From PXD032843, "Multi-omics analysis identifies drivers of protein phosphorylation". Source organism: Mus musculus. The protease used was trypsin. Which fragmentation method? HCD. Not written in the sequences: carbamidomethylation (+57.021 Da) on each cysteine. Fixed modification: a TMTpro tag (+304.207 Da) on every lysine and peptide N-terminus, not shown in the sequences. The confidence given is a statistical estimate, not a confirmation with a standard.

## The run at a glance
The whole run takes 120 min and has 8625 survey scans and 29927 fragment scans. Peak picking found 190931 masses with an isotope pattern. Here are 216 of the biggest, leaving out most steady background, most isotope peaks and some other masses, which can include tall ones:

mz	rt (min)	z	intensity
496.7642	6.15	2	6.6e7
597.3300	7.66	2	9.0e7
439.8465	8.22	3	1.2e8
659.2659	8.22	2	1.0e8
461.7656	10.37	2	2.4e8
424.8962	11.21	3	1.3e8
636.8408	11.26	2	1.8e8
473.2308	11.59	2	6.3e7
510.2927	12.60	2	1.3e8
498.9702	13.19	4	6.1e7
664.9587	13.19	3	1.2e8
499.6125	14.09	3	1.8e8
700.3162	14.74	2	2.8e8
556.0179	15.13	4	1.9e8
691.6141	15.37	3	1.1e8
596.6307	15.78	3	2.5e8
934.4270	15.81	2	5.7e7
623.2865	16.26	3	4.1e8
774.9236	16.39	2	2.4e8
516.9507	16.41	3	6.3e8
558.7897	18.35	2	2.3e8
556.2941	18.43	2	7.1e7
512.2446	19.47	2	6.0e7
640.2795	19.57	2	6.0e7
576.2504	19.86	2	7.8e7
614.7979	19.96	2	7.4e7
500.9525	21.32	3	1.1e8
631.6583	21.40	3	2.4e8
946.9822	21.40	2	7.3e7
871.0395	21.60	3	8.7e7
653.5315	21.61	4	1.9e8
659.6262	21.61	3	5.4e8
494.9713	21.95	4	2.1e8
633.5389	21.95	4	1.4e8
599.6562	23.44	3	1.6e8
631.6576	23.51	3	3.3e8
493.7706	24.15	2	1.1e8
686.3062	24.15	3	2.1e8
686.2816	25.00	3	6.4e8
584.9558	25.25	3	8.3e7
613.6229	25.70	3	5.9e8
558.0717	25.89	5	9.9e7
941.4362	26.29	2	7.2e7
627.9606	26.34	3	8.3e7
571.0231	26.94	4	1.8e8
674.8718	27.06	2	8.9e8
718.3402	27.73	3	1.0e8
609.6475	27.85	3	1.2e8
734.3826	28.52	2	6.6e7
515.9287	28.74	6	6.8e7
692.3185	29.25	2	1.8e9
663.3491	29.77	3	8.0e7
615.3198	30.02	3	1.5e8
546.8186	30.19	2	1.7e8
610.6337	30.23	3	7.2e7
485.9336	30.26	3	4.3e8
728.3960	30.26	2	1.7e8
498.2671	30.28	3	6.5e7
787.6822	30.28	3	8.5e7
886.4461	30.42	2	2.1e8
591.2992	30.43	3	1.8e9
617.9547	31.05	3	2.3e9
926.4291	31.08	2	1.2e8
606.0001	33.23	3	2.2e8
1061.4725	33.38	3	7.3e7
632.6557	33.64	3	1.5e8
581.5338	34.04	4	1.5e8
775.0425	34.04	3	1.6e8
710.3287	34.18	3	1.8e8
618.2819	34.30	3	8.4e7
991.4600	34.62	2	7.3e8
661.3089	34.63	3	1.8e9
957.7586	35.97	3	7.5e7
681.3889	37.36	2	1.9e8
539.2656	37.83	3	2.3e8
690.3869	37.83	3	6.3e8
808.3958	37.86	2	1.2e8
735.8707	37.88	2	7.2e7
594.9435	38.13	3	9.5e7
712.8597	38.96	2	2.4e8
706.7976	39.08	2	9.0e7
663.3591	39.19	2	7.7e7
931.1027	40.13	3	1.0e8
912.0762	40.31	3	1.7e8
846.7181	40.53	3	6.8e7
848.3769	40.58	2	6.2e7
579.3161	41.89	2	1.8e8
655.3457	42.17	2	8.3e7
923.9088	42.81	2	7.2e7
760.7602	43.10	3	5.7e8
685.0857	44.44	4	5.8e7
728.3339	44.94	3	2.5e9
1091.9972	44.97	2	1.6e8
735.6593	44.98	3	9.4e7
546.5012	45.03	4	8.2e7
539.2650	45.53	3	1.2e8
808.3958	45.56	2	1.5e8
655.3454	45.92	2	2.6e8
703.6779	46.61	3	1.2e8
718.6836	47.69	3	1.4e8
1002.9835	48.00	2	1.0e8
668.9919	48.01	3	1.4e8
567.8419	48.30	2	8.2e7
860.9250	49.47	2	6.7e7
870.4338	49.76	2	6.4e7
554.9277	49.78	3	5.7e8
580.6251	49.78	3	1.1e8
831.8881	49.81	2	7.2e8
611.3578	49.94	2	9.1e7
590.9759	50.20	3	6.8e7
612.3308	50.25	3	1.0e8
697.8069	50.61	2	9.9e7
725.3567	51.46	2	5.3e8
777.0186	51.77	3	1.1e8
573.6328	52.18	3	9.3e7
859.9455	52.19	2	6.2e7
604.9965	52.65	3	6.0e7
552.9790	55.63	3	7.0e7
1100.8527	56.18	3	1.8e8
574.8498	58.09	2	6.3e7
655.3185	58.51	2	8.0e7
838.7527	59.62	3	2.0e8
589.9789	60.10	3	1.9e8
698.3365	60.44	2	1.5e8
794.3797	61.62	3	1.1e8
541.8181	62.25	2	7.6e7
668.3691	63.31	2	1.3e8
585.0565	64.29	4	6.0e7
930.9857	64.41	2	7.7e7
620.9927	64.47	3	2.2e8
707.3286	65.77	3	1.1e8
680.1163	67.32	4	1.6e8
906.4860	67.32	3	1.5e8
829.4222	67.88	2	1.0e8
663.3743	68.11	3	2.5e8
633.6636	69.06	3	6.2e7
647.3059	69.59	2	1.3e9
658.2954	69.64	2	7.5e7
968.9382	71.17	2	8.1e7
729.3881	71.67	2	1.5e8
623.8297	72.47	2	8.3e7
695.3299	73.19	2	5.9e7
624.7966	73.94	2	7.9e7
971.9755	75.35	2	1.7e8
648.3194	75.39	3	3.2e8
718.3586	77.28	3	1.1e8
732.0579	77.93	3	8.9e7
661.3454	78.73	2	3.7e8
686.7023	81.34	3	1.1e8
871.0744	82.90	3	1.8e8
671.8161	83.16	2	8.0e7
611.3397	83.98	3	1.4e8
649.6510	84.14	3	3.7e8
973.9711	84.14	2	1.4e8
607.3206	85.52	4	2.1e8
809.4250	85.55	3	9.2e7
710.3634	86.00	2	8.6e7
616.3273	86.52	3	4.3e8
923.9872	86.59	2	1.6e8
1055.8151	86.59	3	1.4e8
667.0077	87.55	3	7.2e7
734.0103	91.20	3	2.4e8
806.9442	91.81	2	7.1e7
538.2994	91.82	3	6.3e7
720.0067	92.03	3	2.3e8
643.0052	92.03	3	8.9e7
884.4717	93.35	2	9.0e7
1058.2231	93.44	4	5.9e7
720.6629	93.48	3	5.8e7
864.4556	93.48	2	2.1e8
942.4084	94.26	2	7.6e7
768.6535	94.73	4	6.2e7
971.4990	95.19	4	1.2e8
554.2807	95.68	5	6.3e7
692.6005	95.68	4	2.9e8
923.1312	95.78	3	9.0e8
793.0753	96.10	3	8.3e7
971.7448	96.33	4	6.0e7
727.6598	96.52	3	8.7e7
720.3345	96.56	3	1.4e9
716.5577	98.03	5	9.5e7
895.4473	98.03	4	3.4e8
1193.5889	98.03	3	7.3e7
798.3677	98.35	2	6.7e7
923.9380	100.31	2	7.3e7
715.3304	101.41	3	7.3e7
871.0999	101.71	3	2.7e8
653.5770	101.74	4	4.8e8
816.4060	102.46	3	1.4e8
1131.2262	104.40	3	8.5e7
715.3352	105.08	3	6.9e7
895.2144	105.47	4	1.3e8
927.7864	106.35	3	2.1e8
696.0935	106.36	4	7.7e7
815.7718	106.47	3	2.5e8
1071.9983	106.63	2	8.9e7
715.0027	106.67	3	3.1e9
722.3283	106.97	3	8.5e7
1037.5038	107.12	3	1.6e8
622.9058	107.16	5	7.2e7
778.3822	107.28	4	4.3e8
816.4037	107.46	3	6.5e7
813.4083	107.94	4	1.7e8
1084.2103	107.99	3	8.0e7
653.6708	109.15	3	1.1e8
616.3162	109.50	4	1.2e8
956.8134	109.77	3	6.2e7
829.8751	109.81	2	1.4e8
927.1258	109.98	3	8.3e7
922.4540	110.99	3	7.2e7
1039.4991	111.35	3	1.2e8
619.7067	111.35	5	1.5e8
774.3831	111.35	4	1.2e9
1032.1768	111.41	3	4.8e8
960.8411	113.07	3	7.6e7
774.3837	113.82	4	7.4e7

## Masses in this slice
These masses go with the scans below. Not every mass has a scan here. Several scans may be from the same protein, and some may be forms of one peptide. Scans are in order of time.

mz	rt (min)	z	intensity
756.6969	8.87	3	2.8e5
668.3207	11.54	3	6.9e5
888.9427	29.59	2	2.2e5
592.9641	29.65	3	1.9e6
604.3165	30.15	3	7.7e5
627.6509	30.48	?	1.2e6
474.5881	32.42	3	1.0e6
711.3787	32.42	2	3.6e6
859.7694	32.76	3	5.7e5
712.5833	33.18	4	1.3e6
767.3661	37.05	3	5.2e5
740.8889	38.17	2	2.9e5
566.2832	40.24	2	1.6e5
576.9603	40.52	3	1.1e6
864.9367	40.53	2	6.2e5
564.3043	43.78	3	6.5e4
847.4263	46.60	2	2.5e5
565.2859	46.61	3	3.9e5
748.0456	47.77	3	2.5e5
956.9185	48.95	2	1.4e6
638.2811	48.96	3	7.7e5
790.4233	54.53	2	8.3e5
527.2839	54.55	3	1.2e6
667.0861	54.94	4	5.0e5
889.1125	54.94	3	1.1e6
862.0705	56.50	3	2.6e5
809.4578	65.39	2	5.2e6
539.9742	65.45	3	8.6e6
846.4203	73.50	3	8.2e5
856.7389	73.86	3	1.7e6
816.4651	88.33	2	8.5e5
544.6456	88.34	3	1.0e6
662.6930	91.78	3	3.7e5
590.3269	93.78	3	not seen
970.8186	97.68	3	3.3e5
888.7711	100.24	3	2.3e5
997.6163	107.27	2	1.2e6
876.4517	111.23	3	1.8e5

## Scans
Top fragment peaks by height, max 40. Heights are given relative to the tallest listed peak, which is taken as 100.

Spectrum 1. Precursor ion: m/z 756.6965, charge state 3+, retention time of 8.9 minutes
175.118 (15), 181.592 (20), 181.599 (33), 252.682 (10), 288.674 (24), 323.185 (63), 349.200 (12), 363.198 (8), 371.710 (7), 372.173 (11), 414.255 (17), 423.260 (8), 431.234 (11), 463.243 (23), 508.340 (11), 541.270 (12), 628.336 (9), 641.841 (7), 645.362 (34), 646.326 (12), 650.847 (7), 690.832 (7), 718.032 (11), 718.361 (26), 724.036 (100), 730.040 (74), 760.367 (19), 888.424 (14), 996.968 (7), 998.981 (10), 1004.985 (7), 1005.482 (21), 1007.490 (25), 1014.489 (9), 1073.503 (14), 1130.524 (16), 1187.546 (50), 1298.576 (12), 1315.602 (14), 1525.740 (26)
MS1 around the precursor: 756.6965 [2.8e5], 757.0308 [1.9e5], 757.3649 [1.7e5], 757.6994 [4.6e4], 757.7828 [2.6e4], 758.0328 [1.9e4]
Assignment: RDS(+79.97)PLQGGGQQNSQAGQR
Chance of being right: 99%
Runners-up: none in contention
Protein: Mitogen-activated protein kinase kinase kinase kinase 4 (Map4k4, P97820)
Matched peaks: y1+ = 175.118 | y4+ = 431.234 | y6+ = 646.326 | y7+ = 760.367 | y8+ = 888.424 | y10+ = 1073.503 | y11+ = 1130.524 | y12+ = 1187.546 | y13+ = 1315.602 | y15+ = 1525.740 | b2++ = 288.674 | b3++ = 372.173 | b6++ = 541.270 | b10++ = 690.832 | y13-NH3+ = 1298.576 | b3-H3PO4+ = 645.362 | b3-H3PO4++ = 323.185 | b4-H3PO4++ = 371.710 | b10-H3PO4++ = 641.841 | precursor-H3PO4+++ = 724.036

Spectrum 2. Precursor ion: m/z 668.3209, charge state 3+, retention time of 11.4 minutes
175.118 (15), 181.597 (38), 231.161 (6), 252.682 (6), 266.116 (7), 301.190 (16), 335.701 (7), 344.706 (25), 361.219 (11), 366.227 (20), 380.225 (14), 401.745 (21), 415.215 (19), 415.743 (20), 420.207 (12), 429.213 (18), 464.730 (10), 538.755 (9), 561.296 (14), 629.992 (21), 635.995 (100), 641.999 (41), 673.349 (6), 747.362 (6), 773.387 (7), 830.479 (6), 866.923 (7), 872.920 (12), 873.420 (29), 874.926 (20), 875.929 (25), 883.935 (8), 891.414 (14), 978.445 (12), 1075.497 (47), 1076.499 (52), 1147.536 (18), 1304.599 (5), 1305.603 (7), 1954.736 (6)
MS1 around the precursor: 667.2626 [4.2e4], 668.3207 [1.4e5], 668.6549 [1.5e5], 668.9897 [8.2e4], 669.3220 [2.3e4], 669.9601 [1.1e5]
Assignment: RAS(+79.97)SAAPSGSGEAESVR
Chance of being right: 98%
Runners-up: none in contention
Protein: Pantothenate kinase 2, mitochondrial (Pank2, Q7M753)
Matched peaks: y1+ = 175.118 | y3+ = 361.219 | y5+ = 561.296 | y7+ = 747.362 | y9+ = 891.414 | y10+ = 978.445 | y11+ = 1075.497 | y14+ = 1304.599 | b1++ = 231.161 | b5++ = 429.213 | b6++ = 464.730 | b3-H3PO4++ = 301.190 | b4-H3PO4++ = 344.706 | b5-H3PO4++ = 380.225 | b5-H2O++ = 420.207 | b6-H3PO4+ = 830.479 | b6-H3PO4++ = 415.743 | y11+ 13C = 1076.499 | y14+ 13C = 1305.603

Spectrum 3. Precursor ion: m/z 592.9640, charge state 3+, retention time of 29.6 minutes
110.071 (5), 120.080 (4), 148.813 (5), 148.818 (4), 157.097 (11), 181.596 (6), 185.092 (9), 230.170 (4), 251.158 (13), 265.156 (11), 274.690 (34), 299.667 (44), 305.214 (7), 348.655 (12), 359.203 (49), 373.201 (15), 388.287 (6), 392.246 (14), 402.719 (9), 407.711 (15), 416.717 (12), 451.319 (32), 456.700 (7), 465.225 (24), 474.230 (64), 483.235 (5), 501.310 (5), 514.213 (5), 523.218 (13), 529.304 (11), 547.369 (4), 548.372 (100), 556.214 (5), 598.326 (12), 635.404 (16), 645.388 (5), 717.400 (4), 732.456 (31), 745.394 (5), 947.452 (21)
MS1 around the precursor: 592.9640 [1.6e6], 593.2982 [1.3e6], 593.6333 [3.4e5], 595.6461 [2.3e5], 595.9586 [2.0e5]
Assignment: SHS(+79.97)FSDPSPK
Chance of being right: 99%
Runners-up: none in contention
Protein: Mitogen-activated protein kinase kinase kinase kinase 4 (Map4k4, P97820)
Matched peaks: y1+ = 451.319 | y2+ = 548.372 | y2++ = 274.690 | y3+ = 635.404 | y4+ = 732.456 | b1+ = 392.246 | b2+ = 529.304 | b2++ = 265.156 | b3++ = 348.655 | b6++ = 523.218 | b3-H3PO4+ = 598.326 | b3-H3PO4++ = 299.667 | b4-H3PO4+ = 745.394 | b4-H3PO4++ = 373.201 | b5-H3PO4++ = 416.717 | b5-H2O++ = 456.700 | b6-H3PO4+ = 947.452 | b6-H3PO4++ = 474.230 | b6-H2O++ = 514.213 | a2+ = 501.310 | int PS-CO = 157.097 | int PS = 185.092 | imm. H = 110.071 | imm. F = 120.080 | cleaved tag = 305.214

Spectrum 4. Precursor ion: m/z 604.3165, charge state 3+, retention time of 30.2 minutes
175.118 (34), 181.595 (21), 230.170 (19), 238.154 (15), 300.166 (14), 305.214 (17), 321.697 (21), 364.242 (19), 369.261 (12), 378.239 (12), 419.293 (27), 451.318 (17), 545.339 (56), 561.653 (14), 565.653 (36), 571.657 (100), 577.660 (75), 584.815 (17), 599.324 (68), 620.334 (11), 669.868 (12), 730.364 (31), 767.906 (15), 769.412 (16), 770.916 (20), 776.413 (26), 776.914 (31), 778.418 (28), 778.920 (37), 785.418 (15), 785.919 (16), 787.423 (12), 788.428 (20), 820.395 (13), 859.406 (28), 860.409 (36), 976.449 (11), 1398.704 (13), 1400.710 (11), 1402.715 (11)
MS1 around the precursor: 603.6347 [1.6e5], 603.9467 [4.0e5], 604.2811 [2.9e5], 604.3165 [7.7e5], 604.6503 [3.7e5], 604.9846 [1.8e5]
Assignment: KSS(+79.97)CDAVLSR
Chance of being right: 75%
Runners-up: KS(+79.97)SCDAVLSR [25%]
Protein: Rho GTPase-activating protein 20 (Arhgap20, Q6IFT4)
Matched peaks (first sequence): y1+ = 175.118 | y5+ = 545.339 | y7+ = 820.395 | b1++ = 369.261 | y9-H3PO4+ = 976.449 | b5-H3PO4++ = 584.815 | b6-H3PO4++ = 620.334 | b7-H3PO4++ = 669.868 | precursor-H3PO4+++ = 571.657 | cleaved tag = 305.214

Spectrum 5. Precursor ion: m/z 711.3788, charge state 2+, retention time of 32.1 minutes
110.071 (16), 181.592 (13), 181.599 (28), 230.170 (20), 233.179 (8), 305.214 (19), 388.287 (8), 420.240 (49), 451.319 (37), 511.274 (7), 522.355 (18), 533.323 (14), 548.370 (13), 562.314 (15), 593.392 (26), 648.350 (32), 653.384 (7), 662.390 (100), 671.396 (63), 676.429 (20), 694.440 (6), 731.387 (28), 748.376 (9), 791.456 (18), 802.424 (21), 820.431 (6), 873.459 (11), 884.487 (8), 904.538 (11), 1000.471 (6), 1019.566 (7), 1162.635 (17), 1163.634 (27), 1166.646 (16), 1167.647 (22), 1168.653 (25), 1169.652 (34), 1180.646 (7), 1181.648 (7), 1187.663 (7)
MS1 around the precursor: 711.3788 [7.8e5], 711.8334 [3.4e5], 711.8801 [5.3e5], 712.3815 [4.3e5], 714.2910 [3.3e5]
Assignment: DIDT(+79.97)AAK
Chance of being right: 99%
Runners-up: none in contention
Protein: ATP synthase F(0) complex subunit C1, mitochondrial (Atp5mc1, Q9CR84) (or a close relative)
Matched peaks: y1+ = 451.319 | y2+ = 522.355 | y3+ = 593.392 | b1+ = 420.240 | b2+ = 533.323 | b3+ = 648.350 | y4-H3PO4+ = 676.429 | y5-H3PO4+ = 791.456 | y6-H3PO4+ = 904.538 | b4-H3PO4+ = 731.387 | b5-H3PO4+ = 802.424 | b6-H3PO4+ = 873.459 | precursor-H3PO4++ = 662.390 | cleaved tag = 305.214

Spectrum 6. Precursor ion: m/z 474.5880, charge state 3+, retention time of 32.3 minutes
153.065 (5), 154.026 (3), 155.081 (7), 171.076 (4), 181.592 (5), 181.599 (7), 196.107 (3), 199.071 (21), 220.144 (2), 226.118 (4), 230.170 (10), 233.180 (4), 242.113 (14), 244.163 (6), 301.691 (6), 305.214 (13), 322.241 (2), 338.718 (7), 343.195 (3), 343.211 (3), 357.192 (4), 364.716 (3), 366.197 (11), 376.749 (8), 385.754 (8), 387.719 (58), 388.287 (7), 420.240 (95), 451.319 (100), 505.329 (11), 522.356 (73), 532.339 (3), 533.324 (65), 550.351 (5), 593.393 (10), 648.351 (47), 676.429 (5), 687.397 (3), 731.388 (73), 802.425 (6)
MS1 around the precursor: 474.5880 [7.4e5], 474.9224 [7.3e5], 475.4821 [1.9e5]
Same neutral mass as scan 5, in a different charge state and at about the same time. Recurring here: scan 5's b1+, b2+, b3+, y1+, y2+ and y3+.
Assignment: DIDT(+79.97)AAK
Chance of being right: 99%
Runners-up: none in contention
Protein: ATP synthase F(0) complex subunit C1, mitochondrial (Atp5mc1, Q9CR84) (or a close relative)
Matched peaks: y1+ = 451.319 | y2+ = 522.356 | y3+ = 593.393 | b1+ = 420.240 | b2+ = 533.324 | b3+ = 648.351 | y4-H3PO4+ = 676.429 | y4-H3PO4++ = 338.718 | b4-H3PO4+ = 731.388 | b5-H3PO4+ = 802.425 | a2+ = 505.329 | cleaved tag = 305.214

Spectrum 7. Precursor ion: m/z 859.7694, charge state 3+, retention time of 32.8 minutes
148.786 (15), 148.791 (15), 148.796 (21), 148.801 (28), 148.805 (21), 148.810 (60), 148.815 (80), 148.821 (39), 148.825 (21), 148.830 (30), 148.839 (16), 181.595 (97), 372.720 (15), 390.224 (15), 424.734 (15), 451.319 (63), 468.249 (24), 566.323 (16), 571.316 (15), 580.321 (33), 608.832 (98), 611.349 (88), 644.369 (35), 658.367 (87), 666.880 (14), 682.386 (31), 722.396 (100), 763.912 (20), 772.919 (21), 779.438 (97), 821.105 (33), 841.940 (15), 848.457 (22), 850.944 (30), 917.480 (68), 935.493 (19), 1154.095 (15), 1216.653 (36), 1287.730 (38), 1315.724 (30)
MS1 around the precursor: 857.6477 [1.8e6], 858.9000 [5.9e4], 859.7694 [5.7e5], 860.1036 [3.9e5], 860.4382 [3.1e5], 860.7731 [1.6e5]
Assignment: RGPEVTSQGVQTSS(+79.97)PACK
Chance of being right: 98%
Runners-up: none in contention
Protein: Ataxin-2 (Atxn2, O70305)
Matched peaks: y1+ = 451.319 | y2+ = 611.349 | y3+ = 682.386 | y4+ = 779.438 | y4++ = 390.224 | b4++ = 372.720 | b8++ = 580.321 | b9+ = 1216.653 | b9++ = 608.832 | b10+ = 1315.724 | b10++ = 658.367 | b11++ = 722.396 | b12++ = 772.919 | y5-H3PO4+ = 848.457 | y5-H3PO4++ = 424.734 | y6-H3PO4+ = 935.493 | y6-H3PO4++ = 468.249 | b8-H2O++ = 571.316 | b12-H2O++ = 763.912 | b14-H3PO4++ = 850.944 | a10+ = 1287.730

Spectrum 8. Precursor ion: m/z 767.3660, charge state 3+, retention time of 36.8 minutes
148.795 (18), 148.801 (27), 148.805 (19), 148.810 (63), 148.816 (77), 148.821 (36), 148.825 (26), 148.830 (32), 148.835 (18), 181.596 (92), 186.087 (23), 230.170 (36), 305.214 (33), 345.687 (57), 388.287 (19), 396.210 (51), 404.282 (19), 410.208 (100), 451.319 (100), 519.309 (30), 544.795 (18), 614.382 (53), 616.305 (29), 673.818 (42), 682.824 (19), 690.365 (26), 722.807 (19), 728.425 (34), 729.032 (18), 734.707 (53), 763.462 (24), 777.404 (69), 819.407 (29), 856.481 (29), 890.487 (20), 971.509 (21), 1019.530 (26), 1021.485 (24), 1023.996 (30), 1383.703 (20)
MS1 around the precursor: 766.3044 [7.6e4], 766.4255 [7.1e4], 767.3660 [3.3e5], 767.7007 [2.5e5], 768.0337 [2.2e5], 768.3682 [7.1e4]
Assignment: RCS(+79.97)EPSIDDQNYK
Chance of being right: 99%
Runners-up: none in contention
Protein: Rho GTPase-activating protein 20 (Arhgap20, Q6IFT4)
Matched peaks: y1+ = 451.319 | y2+ = 614.382 | y3+ = 728.425 | y4+ = 856.481 | y5+ = 971.509 | y9+ = 1383.703 | b9++ = 722.807 | b3-H3PO4+ = 690.365 | b3-H3PO4++ = 345.687 | b4-H3PO4+ = 819.407 | b4-H3PO4++ = 410.208 | b8-H3PO4++ = 616.305 | b9-H3PO4++ = 673.818 | precursor-H3PO4+++ = 734.707 | cleaved tag = 305.214

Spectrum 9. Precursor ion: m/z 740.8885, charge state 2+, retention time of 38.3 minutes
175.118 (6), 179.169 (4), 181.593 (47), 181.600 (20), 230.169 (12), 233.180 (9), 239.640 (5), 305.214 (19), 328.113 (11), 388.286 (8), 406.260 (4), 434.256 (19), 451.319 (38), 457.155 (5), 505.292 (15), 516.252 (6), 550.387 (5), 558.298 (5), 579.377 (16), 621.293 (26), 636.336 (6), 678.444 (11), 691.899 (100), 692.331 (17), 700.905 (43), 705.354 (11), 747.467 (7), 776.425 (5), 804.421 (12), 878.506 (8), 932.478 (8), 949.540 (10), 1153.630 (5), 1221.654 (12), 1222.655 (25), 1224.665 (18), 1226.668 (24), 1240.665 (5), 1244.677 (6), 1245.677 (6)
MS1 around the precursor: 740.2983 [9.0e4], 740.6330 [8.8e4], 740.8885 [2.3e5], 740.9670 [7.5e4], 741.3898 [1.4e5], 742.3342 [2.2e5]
Assignment: EAMS(+79.97)VQK
Chance of being right: 99%
Runners-up: none in contention
Protein: NADP-dependent malic enzyme, mitochondrial (Me3, Q8BMF3)
Matched peaks: y1+ = 451.319 | y2+ = 579.377 | y3+ = 678.444 | b1+ = 434.256 | b2+ = 505.292 | b3+ = 636.336 | y4-H3PO4+ = 747.467 | y5-H3PO4+ = 878.506 | y6-H3PO4+ = 949.540 | b4-H3PO4+ = 705.354 | b5-H3PO4+ = 804.421 | b6-H3PO4+ = 932.478 | a1+ = 406.260 | precursor-H3PO4++ = 691.899 | cleaved tag = 305.214

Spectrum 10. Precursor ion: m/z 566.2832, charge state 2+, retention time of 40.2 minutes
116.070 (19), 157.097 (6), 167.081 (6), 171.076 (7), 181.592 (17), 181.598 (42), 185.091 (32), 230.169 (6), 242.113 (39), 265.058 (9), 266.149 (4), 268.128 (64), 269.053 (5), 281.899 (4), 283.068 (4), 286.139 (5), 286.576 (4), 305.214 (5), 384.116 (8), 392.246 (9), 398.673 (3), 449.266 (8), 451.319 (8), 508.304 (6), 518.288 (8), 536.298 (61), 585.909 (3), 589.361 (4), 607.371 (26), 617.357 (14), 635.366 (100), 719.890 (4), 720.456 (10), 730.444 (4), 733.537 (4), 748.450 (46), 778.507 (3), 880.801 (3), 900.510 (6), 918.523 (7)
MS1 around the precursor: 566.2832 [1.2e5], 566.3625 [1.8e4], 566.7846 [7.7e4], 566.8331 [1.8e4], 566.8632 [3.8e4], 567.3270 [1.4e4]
Assignment: SGSVLTS(+79.97)P
Chance of being right: 99%
Runners-up: none in contention
Protein: Protein FAM76B (Fam76b, Q80XP8)
Matched peaks: y1+ = 116.070 | y2+ = 283.068 | y3+ = 384.116 | b1+ = 392.246 | b2+ = 449.266 | b3+ = 536.298 | b4+ = 635.366 | b5+ = 748.450 | y2-H3PO4+ = 185.091 | y2-H2O+ = 265.058 | y3-H3PO4+ = 286.139 | b3-H2O+ = 518.288 | b4-H2O+ = 617.357 | b5-H2O+ = 730.444 | b7-H3PO4+ = 918.523 | a3+ = 508.304 | a4+ = 607.371 | a5+ = 720.456 | int TS(+79.97) = 269.053 | cleaved tag = 305.214

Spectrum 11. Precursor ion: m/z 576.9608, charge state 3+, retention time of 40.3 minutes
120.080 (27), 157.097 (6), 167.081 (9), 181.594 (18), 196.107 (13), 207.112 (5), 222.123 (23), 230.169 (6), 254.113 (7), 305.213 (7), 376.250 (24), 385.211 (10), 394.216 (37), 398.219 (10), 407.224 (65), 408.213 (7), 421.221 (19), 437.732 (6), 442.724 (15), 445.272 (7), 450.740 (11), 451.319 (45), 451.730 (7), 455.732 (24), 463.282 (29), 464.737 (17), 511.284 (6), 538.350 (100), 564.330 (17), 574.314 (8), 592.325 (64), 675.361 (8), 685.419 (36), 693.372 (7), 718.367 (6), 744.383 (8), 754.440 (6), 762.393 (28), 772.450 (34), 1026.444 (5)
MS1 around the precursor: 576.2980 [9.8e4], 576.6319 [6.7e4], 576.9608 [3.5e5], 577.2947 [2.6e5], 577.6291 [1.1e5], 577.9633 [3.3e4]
Assignment: ASETS(+79.97)PSFSK
Chance of being right: 98%
Runners-up: none in contention
Protein: Ataxin-2 (Atxn2, O70305)
Matched peaks: y1+ = 451.319 | y2+ = 538.350 | y3+ = 685.419 | y4+ = 772.450 | b1+ = 376.250 | b2+ = 463.282 | b3+ = 592.325 | b4+ = 693.372 | y4-H2O+ = 754.440 | b2-H2O+ = 445.272 | b3-H2O+ = 574.314 | b4-H2O+ = 675.361 | b5-H3PO4+ = 762.393 | b7-H2O+ = 1026.444 | a3+ = 564.330 | imm. F = 120.080 | cleaved tag = 305.213

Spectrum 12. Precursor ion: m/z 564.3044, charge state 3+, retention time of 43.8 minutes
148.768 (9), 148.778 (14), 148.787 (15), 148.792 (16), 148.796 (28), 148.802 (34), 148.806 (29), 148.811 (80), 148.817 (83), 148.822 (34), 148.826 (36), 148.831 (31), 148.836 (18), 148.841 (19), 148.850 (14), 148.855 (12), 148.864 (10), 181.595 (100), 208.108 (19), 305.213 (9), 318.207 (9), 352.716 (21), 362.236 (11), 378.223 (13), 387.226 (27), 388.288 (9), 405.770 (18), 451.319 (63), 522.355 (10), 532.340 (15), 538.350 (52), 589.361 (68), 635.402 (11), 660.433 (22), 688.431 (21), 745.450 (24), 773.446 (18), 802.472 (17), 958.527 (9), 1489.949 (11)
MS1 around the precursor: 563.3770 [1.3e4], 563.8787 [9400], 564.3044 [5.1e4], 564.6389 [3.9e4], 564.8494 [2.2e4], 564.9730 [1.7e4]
Assignment: GLGGVGGSS(+79.97)PSK
Chance of being right: 95%
Runners-up: none in contention
Protein: KICSTOR complex protein SZT2 (Szt2, A2A9C3)
Matched peaks: y1+ = 451.319 | y2+ = 538.350 | y3+ = 635.402 | y3++ = 318.207 | b1+ = 362.236 | b3+ = 532.340 | b4+ = 589.361 | b5+ = 688.431 | b6+ = 745.450 | b7+ = 802.472 | y4-H3PO4++ = 352.716 | b9-H3PO4+ = 958.527 | a5+ = 660.433 | cleaved tag = 305.213

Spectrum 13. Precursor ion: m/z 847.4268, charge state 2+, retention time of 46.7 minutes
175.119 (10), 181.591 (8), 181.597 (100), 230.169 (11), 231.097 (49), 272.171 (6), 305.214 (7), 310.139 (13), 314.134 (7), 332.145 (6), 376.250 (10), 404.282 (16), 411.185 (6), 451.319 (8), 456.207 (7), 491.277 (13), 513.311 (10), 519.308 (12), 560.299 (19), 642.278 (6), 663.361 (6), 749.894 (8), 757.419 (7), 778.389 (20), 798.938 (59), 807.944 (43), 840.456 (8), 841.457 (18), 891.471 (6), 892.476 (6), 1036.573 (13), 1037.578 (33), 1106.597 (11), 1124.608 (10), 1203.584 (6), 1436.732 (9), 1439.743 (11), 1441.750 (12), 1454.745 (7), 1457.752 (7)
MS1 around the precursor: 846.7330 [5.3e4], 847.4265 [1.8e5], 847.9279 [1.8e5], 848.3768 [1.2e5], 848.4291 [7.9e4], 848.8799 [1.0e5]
Assignment: ADS(+79.97)PVPTEQLPR
Chance of being right: 99%
Runners-up: none in contention
Protein: Mediator of RNA polymerase II transcription subunit 26 (Med26, Q7TN02)
Matched peaks: y1+ = 175.119 | y2+ = 272.171 | y4+ = 513.311 | y7+ = 840.456 | y9+ = 1036.573 | y10+ = 1203.584 | b1+ = 376.250 | b2+ = 491.277 | b3-H3PO4+ = 560.299 | cleaved tag = 305.214

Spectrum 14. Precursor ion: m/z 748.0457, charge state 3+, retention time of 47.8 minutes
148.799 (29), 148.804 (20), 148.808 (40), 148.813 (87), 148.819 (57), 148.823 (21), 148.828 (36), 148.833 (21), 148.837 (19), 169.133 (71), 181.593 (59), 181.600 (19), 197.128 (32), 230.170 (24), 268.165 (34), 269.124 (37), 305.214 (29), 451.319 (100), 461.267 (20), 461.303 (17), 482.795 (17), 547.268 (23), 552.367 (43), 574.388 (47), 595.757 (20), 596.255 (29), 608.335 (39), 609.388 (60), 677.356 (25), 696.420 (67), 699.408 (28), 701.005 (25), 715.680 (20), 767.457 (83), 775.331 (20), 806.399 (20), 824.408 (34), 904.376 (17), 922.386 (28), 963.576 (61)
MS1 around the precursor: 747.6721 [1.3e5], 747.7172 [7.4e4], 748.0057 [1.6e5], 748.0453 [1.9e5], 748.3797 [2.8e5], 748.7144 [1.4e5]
Assignment: SS(+79.97)FSEGQTAPVASGTK
Chance of being right: 85%
Runners-up: S(+79.97)SFSEGQTAPVASGTK [15%]
Protein: Run domain Beclin-1-interacting and cysteine-rich domain-containing protein (Rubcn, Q80U62)
Matched peaks (first sequence): y1+ = 451.319 | y2+ = 552.367 | y3+ = 609.388 | y4+ = 696.420 | y5+ = 767.457 | y7+ = 963.576 | b5+ = 922.386 | b2-H3PO4+ = 461.267 | b3-H3PO4+ = 608.335 | b4-H2O+ = 775.331 | b5-H3PO4+ = 824.408 | b5-H2O+ = 904.376 | int APV = 268.165 | cleaved tag = 305.214

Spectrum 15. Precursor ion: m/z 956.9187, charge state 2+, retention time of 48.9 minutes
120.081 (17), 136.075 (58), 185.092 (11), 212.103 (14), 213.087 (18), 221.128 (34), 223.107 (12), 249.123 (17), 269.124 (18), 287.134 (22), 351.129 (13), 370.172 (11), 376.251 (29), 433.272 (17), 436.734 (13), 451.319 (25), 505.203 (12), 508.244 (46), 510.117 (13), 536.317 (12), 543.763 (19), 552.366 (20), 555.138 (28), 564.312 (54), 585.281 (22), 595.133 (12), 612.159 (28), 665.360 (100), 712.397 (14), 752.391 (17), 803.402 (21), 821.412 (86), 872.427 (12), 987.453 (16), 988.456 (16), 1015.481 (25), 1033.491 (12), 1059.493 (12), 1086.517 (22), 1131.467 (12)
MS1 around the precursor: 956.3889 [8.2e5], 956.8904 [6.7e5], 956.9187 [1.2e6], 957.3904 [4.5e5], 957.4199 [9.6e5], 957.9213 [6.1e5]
Assignment: AGMTSS(+79.97)PDATTGQTFG
Chance of being right: 98%
Runners-up: none in contention
Protein: Zinc finger protein 148 (Znf148, Q61624)
Matched peaks: y2+ = 223.107 | b1+ = 376.251 | b2+ = 433.272 | b3+ = 564.312 | b4+ = 665.360 | b5+ = 752.391 | b8+ = 1131.467 | b6-H3PO4+ = 821.412 | b8-H3PO4+ = 1033.491 | a3+ = 536.317 | int TGQ-H2O = 269.124 | int TGQ = 287.134 | imm. F = 120.081

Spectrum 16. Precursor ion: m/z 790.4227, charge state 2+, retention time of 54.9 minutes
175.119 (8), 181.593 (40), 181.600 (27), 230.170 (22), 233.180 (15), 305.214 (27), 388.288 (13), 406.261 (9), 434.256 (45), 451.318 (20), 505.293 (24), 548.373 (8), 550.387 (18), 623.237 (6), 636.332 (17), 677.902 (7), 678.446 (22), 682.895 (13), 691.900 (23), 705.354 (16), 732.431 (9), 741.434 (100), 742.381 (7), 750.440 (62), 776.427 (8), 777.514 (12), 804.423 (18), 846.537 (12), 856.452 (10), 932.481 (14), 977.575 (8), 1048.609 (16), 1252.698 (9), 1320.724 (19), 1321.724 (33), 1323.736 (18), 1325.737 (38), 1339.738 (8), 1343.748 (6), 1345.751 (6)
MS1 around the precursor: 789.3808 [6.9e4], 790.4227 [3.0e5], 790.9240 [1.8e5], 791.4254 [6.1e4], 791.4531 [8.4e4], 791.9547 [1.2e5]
Relative to scan 9, this peptide measures about 99.07 Da heavier. Shared peaks include that scan's b1+, b2+ and b3+. Shifted by that mass: that scan's y1+ to 550.387 (y2+ here), y2+ to 678.446 (y3+ here), y3+ to 777.514 (y4+ here).
Assignment: EAMS(+79.97)VQKV
Chance of being right: 99%
Runners-up: none in contention
Protein: NADP-dependent malic enzyme, mitochondrial (Me3, Q8BMF3)
Matched peaks: y2+ = 550.387 | y3+ = 678.446 | y4+ = 777.514 | b1+ = 434.256 | b2+ = 505.293 | b3+ = 636.332 | y5-H3PO4+ = 846.537 | y6-H3PO4+ = 977.575 | y7-H3PO4+ = 1048.609 | b4-H3PO4+ = 705.354 | b5-H3PO4+ = 804.423 | b6-H3PO4+ = 932.481 | b7-H3PO4++ = 682.895 | a1+ = 406.261 | precursor-H3PO4++ = 741.434 | cleaved tag = 305.214

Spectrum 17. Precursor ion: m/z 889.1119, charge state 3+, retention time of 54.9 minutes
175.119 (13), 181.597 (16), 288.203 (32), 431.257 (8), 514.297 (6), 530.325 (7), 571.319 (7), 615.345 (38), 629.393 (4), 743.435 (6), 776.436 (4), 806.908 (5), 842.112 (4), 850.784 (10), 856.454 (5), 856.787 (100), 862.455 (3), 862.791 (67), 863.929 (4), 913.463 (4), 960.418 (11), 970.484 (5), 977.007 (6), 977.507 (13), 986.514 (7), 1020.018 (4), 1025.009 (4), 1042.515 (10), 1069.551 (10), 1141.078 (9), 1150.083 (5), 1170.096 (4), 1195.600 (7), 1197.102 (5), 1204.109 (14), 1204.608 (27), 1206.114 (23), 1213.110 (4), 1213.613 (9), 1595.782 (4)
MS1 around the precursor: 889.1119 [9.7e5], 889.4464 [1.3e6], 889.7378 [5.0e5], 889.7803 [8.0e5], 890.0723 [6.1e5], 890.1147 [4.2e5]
Assignment: GS(+79.97)VVNVNPTNTRPQSDTPEIR
Chance of being right: 90%
Runners-up: none in contention
Protein: Mitogen-activated protein kinase kinase kinase kinase 4 (Map4k4, P97820)
Matched peaks: y1+ = 175.119 | y2+ = 288.203 | y4+ = 514.297 | y5+ = 615.345 | y9+ = 1042.515 | b2-H3PO4+ = 431.257 | b3-H3PO4+ = 530.325 | b4-H3PO4+ = 629.393 | b5-H3PO4+ = 743.435 | b16-H3PO4++ = 977.007 | precursor-H3PO4+++ = 856.454 | b16-H3PO4++ 13C = 977.507

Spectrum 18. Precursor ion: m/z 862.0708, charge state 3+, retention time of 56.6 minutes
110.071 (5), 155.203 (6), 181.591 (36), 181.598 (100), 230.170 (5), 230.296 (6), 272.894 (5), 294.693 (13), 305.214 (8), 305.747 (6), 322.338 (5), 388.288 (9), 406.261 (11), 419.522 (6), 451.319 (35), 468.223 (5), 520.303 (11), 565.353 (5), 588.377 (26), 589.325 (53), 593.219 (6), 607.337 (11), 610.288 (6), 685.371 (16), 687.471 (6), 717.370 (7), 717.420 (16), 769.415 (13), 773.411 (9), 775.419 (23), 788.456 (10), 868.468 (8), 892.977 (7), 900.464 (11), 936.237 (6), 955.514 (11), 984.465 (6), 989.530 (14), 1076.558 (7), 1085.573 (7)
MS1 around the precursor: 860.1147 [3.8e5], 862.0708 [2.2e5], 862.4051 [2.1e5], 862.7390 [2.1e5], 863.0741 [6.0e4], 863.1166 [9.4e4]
Assignment: TNS(+79.97)PSIS(+79.97)PSM(+15.99)LSNAEHK
Chance of being right: 80%
Runners-up: TNSPS(+79.97)IS(+79.97)PSM(+15.99)LSNAEHK [15%]
Protein: Ataxin-2 (Atxn2, O70305)
Matched peaks (first sequence): y1+ = 451.319 | y2+ = 588.377 | y2++ = 294.693 | y3+ = 717.420 | y4+ = 788.456 | y6+ = 989.530 | y10++ = 717.370 | b1+ = 406.261 | b2+ = 520.303 | b6+ = 984.465 | y10-CH4SO++ = 685.371 | y14-H3PO4++ = 900.464 | b3-H3PO4+ = 589.325 | b5-H3PO4+ = 773.411 | imm. H = 110.071 | cleaved tag = 305.214

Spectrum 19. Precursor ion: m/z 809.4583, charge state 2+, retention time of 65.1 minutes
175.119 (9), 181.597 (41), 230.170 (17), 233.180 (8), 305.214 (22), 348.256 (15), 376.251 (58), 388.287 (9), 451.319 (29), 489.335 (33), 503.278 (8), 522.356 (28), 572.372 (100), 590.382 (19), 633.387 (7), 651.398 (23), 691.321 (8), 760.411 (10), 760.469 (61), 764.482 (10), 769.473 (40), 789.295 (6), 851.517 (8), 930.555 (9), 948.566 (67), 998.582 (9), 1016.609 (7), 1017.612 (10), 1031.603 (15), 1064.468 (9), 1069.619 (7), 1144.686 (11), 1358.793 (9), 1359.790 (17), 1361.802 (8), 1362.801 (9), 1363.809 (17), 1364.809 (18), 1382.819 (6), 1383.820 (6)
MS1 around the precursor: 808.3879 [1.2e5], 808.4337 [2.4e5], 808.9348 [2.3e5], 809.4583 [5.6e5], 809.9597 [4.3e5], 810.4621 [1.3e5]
Assignment: ALT(+79.97)PSIEAK
Chance of being right: 98%
Runners-up: none in contention
Protein: Ataxin-2 (Atxn2, O70305)
Matched peaks: y1+ = 451.319 | y2+ = 522.356 | y3+ = 651.398 | y4+ = 764.482 | y5+ = 851.517 | y6+ = 948.566 | b1+ = 376.251 | b2+ = 489.335 | y3-H2O+ = 633.387 | y6-H2O+ = 930.555 | y7-H3PO4+ = 1031.603 | y8-H3PO4+ = 1144.686 | b3-H3PO4+ = 572.372 | b7-H3PO4+ = 998.582 | b8-H3PO4+ = 1069.619 | a1+ = 348.256 | precursor-H3PO4++ = 760.469 | cleaved tag = 305.214

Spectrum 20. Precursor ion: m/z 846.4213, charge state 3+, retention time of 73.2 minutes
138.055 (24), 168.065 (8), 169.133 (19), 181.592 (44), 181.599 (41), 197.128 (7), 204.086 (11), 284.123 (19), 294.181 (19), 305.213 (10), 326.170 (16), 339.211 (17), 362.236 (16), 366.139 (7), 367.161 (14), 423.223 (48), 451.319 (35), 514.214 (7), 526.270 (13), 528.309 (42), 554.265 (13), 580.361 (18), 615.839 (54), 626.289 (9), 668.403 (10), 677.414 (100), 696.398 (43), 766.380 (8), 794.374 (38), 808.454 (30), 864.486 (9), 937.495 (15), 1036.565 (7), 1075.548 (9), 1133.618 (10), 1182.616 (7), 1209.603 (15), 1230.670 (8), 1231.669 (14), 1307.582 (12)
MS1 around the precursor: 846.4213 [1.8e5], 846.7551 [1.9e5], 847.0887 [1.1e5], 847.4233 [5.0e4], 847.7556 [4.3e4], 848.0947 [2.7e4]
Assignment: GPS(+79.97)PAPADTEPPVEMPEK
Chance of being right: 99%
Runners-up: none in contention
Protein: Telomere length regulation protein TEL2 homolog (mKIAA0683, Q6ZQ70)
Matched peaks: y1+ = 451.319 | y2+ = 580.361 | y3+ = 677.414 | y3++ = 339.211 | y4+ = 808.454 | y5+ = 937.495 | y6+ = 1036.565 | y7+ = 1133.618 | y8+ = 1230.670 | y8++ = 615.839 | b1+ = 362.236 | b3+ = 626.289 | b5+ = 794.374 | b10+ = 1307.582 | b3-H3PO4+ = 528.309 | b5-H3PO4+ = 696.398 | b7-H3PO4+ = 864.486 | b10-H3PO4+ = 1209.603 | a5+ = 766.380 | int PV-CO = 169.133 | int PV = 197.128 | int PAD = 284.123 | int PPV = 294.181 | int PVE = 326.170 | int EPPV = 423.223 | int PADTE = 514.214 | int PPVEM = 554.265 | cleaved tag = 305.213

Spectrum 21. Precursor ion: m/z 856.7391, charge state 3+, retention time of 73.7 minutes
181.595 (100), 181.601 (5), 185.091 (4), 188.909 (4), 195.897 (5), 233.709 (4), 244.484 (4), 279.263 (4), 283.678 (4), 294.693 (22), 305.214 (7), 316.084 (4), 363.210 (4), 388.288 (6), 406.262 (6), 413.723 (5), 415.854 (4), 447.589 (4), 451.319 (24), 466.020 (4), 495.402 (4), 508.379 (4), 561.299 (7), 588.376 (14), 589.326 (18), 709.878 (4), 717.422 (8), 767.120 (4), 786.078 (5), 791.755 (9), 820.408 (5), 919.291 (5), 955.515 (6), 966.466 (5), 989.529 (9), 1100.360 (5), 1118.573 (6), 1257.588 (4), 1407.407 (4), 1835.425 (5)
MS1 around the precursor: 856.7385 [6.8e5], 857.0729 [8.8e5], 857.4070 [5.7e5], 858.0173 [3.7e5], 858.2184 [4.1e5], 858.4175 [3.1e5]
Assignment: TNS(+79.97)PSIS(+79.97)PSMLSNAEHK
Chance of being right: 40%
Runners-up: TNS(+79.97)PS(+79.97)ISPSMLSNAEHK [35%]; TNS(+79.97)PSISPS(+79.97)MLSNAEHK [15%]; none of these [10%]
Protein: Ataxin-2 (Atxn2, O70305)
Matched peaks (first sequence): y1+ = 451.319 | y2+ = 588.376 | y2++ = 294.693 | y3+ = 717.422 | y6+ = 989.529 | b1+ = 406.262 | b3-H3PO4+ = 589.326 | b6-H2O+ = 966.466 | cleaved tag = 305.214

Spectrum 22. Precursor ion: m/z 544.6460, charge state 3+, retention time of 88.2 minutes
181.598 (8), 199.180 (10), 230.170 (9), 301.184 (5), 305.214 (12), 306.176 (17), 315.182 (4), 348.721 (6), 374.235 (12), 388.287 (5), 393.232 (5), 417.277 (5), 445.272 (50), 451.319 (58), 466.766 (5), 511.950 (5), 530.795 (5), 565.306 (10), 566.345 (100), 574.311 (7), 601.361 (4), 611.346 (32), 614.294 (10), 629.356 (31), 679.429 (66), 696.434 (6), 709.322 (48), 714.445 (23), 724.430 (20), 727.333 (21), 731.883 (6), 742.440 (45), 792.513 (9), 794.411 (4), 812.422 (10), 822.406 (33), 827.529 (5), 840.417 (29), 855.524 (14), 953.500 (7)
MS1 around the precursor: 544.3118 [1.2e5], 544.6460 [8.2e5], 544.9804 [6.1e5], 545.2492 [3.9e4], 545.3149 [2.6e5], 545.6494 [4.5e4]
Assignment: S(+79.97)APSLILDK
Chance of being right: 99%
Runners-up: none in contention
Protein: Rho GTPase-activating protein 20 (Arhgap20, Q6IFT4)
Matched peaks: y1+ = 451.319 | y2+ = 566.345 | y3+ = 679.429 | y4+ = 792.513 | b4+ = 727.333 | b5+ = 840.417 | b6+ = 953.500 | b2-H3PO4+ = 445.272 | b4-H3PO4+ = 629.356 | b4-H2O+ = 709.322 | b5-H3PO4+ = 742.440 | b5-H2O+ = 822.406 | b6-H3PO4+ = 855.524 | a5+ = 812.422 | cleaved tag = 305.214

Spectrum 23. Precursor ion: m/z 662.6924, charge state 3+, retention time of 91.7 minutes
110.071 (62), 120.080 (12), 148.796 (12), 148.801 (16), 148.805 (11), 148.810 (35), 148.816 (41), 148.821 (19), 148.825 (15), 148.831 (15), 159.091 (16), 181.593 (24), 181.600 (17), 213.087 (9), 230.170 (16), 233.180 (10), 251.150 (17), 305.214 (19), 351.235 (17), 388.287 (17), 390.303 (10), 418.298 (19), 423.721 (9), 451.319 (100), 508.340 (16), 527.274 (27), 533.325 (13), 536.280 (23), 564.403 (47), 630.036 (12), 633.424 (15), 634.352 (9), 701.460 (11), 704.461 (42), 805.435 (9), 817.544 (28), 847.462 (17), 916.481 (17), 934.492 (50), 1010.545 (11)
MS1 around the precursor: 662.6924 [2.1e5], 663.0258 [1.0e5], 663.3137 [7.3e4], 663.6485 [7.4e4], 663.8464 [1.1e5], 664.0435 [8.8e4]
Assignment: EVQWSHLAS(+79.97)LK
Chance of being right: 98%
Runners-up: none in contention
Protein: Mitogen-activated protein kinase kinase kinase kinase 4 (Map4k4, P97820)
Matched peaks: y1+ = 451.319 | y2+ = 564.403 | b2+ = 533.325 | b4+ = 847.462 | b5+ = 934.492 | b6++ = 536.280 | y3-H3PO4+ = 633.424 | y4-H3PO4+ = 704.461 | y5-H3PO4+ = 817.544 | b5-H2O+ = 916.481 | b6-H2O++ = 527.274 | precursor-H3PO4+++ = 630.036 | int HL = 251.150 | imm. H = 110.071 | imm. W = 159.091 | cleaved tag = 305.214

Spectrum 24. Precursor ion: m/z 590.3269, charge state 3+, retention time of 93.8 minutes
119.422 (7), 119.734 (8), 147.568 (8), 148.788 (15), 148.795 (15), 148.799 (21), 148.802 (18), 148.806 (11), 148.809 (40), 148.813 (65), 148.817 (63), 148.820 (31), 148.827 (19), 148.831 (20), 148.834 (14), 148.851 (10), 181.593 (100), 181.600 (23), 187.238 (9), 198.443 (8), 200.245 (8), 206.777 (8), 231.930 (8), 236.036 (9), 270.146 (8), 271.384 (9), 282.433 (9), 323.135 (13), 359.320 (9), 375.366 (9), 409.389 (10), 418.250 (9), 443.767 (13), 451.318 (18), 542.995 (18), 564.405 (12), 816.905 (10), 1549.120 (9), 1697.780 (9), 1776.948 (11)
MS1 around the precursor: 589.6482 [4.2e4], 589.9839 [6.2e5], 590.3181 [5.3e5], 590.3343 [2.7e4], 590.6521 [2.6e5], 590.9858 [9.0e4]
Assignment: no reliable match

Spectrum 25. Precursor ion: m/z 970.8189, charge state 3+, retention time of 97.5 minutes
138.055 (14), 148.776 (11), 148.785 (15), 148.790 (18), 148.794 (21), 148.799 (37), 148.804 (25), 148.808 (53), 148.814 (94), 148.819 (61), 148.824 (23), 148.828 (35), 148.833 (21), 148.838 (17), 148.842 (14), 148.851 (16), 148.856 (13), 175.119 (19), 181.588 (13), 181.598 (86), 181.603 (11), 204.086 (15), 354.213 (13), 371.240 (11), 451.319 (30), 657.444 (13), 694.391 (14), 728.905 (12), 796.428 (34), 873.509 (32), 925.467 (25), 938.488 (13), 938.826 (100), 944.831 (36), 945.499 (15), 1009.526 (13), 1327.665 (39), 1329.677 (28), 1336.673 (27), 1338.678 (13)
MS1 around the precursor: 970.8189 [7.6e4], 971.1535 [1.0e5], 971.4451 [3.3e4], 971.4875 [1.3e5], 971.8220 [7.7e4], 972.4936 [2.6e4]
Assignment: VLRPPGGGSNFS(+79.97)LGFDEPAEQPVR
Chance of being right: 35%
Runners-up: VLRPPGGGS(+79.97)NFSLGFDEPAEQPVR [25%]; none of these [40%]
Protein: Jupiter microtubule associated homolog 1 (Jpt1, P97825), if the peptide is right
Matched peaks (first sequence): y1+ = 175.119 | y3+ = 371.240 | y7+ = 796.428 | y8+ = 925.467 | y3-NH3+ = 354.213

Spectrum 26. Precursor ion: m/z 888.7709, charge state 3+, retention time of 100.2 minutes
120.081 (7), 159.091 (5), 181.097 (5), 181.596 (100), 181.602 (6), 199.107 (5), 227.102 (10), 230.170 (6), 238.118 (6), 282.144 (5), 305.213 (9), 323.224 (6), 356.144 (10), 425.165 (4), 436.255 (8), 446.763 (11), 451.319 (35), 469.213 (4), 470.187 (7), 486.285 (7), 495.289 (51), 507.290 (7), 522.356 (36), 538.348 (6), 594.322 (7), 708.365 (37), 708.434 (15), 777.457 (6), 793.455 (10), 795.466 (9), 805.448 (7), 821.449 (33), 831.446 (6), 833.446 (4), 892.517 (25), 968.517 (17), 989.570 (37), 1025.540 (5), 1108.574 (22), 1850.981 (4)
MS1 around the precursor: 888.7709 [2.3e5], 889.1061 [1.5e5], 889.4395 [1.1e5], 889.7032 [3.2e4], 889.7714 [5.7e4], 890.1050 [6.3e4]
Assignment: MASNIFGT(+79.97)PEENPPSWAK
Chance of being right: 99%
Runners-up: none in contention
Protein: Jupiter microtubule associated homolog 1 (Jpt1, P97825)
Matched peaks: y1+ = 451.319 | y2+ = 522.356 | y3+ = 708.434 | y4+ = 795.466 | y5+ = 892.517 | y5++ = 446.763 | y6+ = 989.570 | y6++ = 495.289 | b1+ = 436.255 | b2+ = 507.290 | b3+ = 594.322 | b4+ = 708.365 | b5+ = 821.449 | b6+ = 968.517 | b7+ = 1025.540 | y4-H2O+ = 777.457 | y6-H2O++ = 486.285 | b8-H3PO4+ = 1108.574 | a5+ = 793.455 | int PE-CO = 199.107 | int PE = 227.102 | int PPS = 282.144 | int PEE = 356.144 | int PEEN = 470.187 | imm. F = 120.081 | imm. W = 159.091 | cleaved tag = 305.213

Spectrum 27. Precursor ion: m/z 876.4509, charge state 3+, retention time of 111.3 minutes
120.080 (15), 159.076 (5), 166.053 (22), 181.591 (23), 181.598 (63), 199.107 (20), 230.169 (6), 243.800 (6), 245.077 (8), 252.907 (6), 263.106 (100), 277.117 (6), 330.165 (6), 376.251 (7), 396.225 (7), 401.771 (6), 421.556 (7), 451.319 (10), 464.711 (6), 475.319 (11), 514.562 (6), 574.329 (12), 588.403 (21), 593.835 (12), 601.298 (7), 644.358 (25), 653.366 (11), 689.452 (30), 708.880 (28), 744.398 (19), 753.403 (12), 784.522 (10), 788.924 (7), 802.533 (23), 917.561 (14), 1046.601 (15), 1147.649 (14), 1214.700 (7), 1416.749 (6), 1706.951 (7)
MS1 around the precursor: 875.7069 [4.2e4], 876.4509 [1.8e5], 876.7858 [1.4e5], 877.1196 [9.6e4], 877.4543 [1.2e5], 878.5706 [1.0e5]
Assignment: AVLTIDETGTEAAAATVFEAVPM(+15.99)
Chance of being right: 90%
Runners-up: none in contention
Protein: Alpha-1-antitrypsin 1-2 (Serpina1b, P22599)
Matched peaks: y1+ = 166.053 | y2+ = 263.106 | b1+ = 376.251 | b2+ = 475.319 | b3+ = 588.403 | b4+ = 689.452 | b5+ = 802.533 | b6+ = 917.561 | b7+ = 1046.601 | b8+ = 1147.649 | y2-CH4SO+ = 199.107 | b5-H2O+ = 784.522 | b11-H2O+ = 1416.749 | int TG = 159.076 | int DE = 245.077 | int FE = 277.117 | int TID = 330.165 | imm. F = 120.080

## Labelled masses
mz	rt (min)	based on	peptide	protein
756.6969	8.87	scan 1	RDS(+79.97)PLQGGGQQNSQAGQR	Map4k4
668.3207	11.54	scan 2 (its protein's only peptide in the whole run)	RAS(+79.97)SAAPSGSGEAESVR	Pank2 (rests on one peptide)
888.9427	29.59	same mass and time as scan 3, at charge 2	SHS(+79.97)FSDPSPK	Map4k4
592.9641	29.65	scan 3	SHS(+79.97)FSDPSPK	Map4k4
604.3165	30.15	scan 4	KSS(+79.97)CDAVLSR (site uncertain)	Arhgap20
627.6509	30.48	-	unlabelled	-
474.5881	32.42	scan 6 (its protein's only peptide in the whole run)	DIDT(+79.97)AAK	Atp5mc1 (or a close relative) (rests on one peptide)
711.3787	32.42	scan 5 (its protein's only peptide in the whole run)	DIDT(+79.97)AAK	Atp5mc1 (or a close relative) (rests on one peptide)
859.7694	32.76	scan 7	RGPEVTSQGVQTSS(+79.97)PACK	Atxn2
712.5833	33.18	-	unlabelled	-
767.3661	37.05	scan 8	RCS(+79.97)EPSIDDQNYK	Arhgap20
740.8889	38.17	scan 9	EAMS(+79.97)VQK	Me3
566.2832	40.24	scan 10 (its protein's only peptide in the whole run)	SGSVLTS(+79.97)P	Fam76b (rests on one peptide)
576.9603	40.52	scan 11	ASETS(+79.97)PSFSK	Atxn2
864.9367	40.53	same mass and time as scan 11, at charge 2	ASETS(+79.97)PSFSK	Atxn2
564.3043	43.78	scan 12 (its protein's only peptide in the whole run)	GLGGVGGSS(+79.97)PSK	Szt2 (rests on one peptide)
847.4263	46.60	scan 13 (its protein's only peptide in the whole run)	ADS(+79.97)PVPTEQLPR	Med26 (rests on one peptide)
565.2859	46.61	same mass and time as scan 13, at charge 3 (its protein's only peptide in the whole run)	ADS(+79.97)PVPTEQLPR	Med26 (rests on one peptide)
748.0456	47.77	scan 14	SS(+79.97)FSEGQTAPVASGTK (site uncertain)	Rubcn
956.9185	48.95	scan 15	AGMTSS(+79.97)PDATTGQTFG	Znf148
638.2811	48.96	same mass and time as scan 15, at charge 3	AGMTSS(+79.97)PDATTGQTFG	Znf148
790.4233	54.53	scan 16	EAMS(+79.97)VQKV	Me3
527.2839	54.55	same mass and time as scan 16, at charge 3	EAMS(+79.97)VQKV	Me3
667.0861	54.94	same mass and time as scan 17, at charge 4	GS(+79.97)VVNVNPTNTRPQSDTPEIR	Map4k4
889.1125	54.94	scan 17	GS(+79.97)VVNVNPTNTRPQSDTPEIR	Map4k4
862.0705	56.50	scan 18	TNS(+79.97)PSIS(+79.97)PSM(+15.99)LSNAEHK (site uncertain)	Atxn2
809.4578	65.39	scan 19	ALT(+79.97)PSIEAK	Atxn2
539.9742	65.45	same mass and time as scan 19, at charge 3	ALT(+79.97)PSIEAK	Atxn2
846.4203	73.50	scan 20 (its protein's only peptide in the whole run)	GPS(+79.97)PAPADTEPPVEMPEK	Telomere length regulation protein TEL2 homolog (Q6ZQ70) (rests on one peptide)
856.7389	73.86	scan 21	TNS(+79.97)PSIS(+79.97)PSMLSNAEHK (site uncertain)	Atxn2
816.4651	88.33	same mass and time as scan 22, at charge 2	S(+79.97)APSLILDK	Arhgap20
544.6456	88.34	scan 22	S(+79.97)APSLILDK	Arhgap20
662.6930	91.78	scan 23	EVQWSHLAS(+79.97)LK	Map4k4
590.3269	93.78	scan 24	unlabelled	-
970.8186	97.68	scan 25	VLRPPGGGSNFS(+79.97)LGFDEPAEQPVR (only a guess)	Jpt1, if the peptide is right
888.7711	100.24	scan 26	MASNIFGT(+79.97)PEENPPSWAK	Jpt1
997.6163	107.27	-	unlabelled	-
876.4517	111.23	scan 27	AVLTIDETGTEAAAATVFEAVPM(+15.99)	Serpina1b

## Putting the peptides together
- Scans 1, 3, 17 and 23: 4 peptides of Mitogen-activated protein kinase kinase kinase kinase 4 (Map4k4, P97820). These scans cover residues 535-545, 554-563, 627-644 and 893-913 of its 1233 residues.
- Scans 4, 8 and 22: 3 peptides of Rho GTPase-activating protein 20 (Arhgap20, Q6IFT4). These scans cover residues 46-54, 728-737 and 845-857 of its 1182 residues.
- Scans 7, 11, 18, 19 and 21: 4 peptides of Ataxin-2 (Atxn2, O70305). These scans cover residues 708-716, 737-746 and 830-864 of its 1285 residues.
- Scans 9 and 16: 2 peptides of NADP-dependent malic enzyme, mitochondrial (Me3, Q8BMF3). These scans cover residues 597-604 of its 604 residues.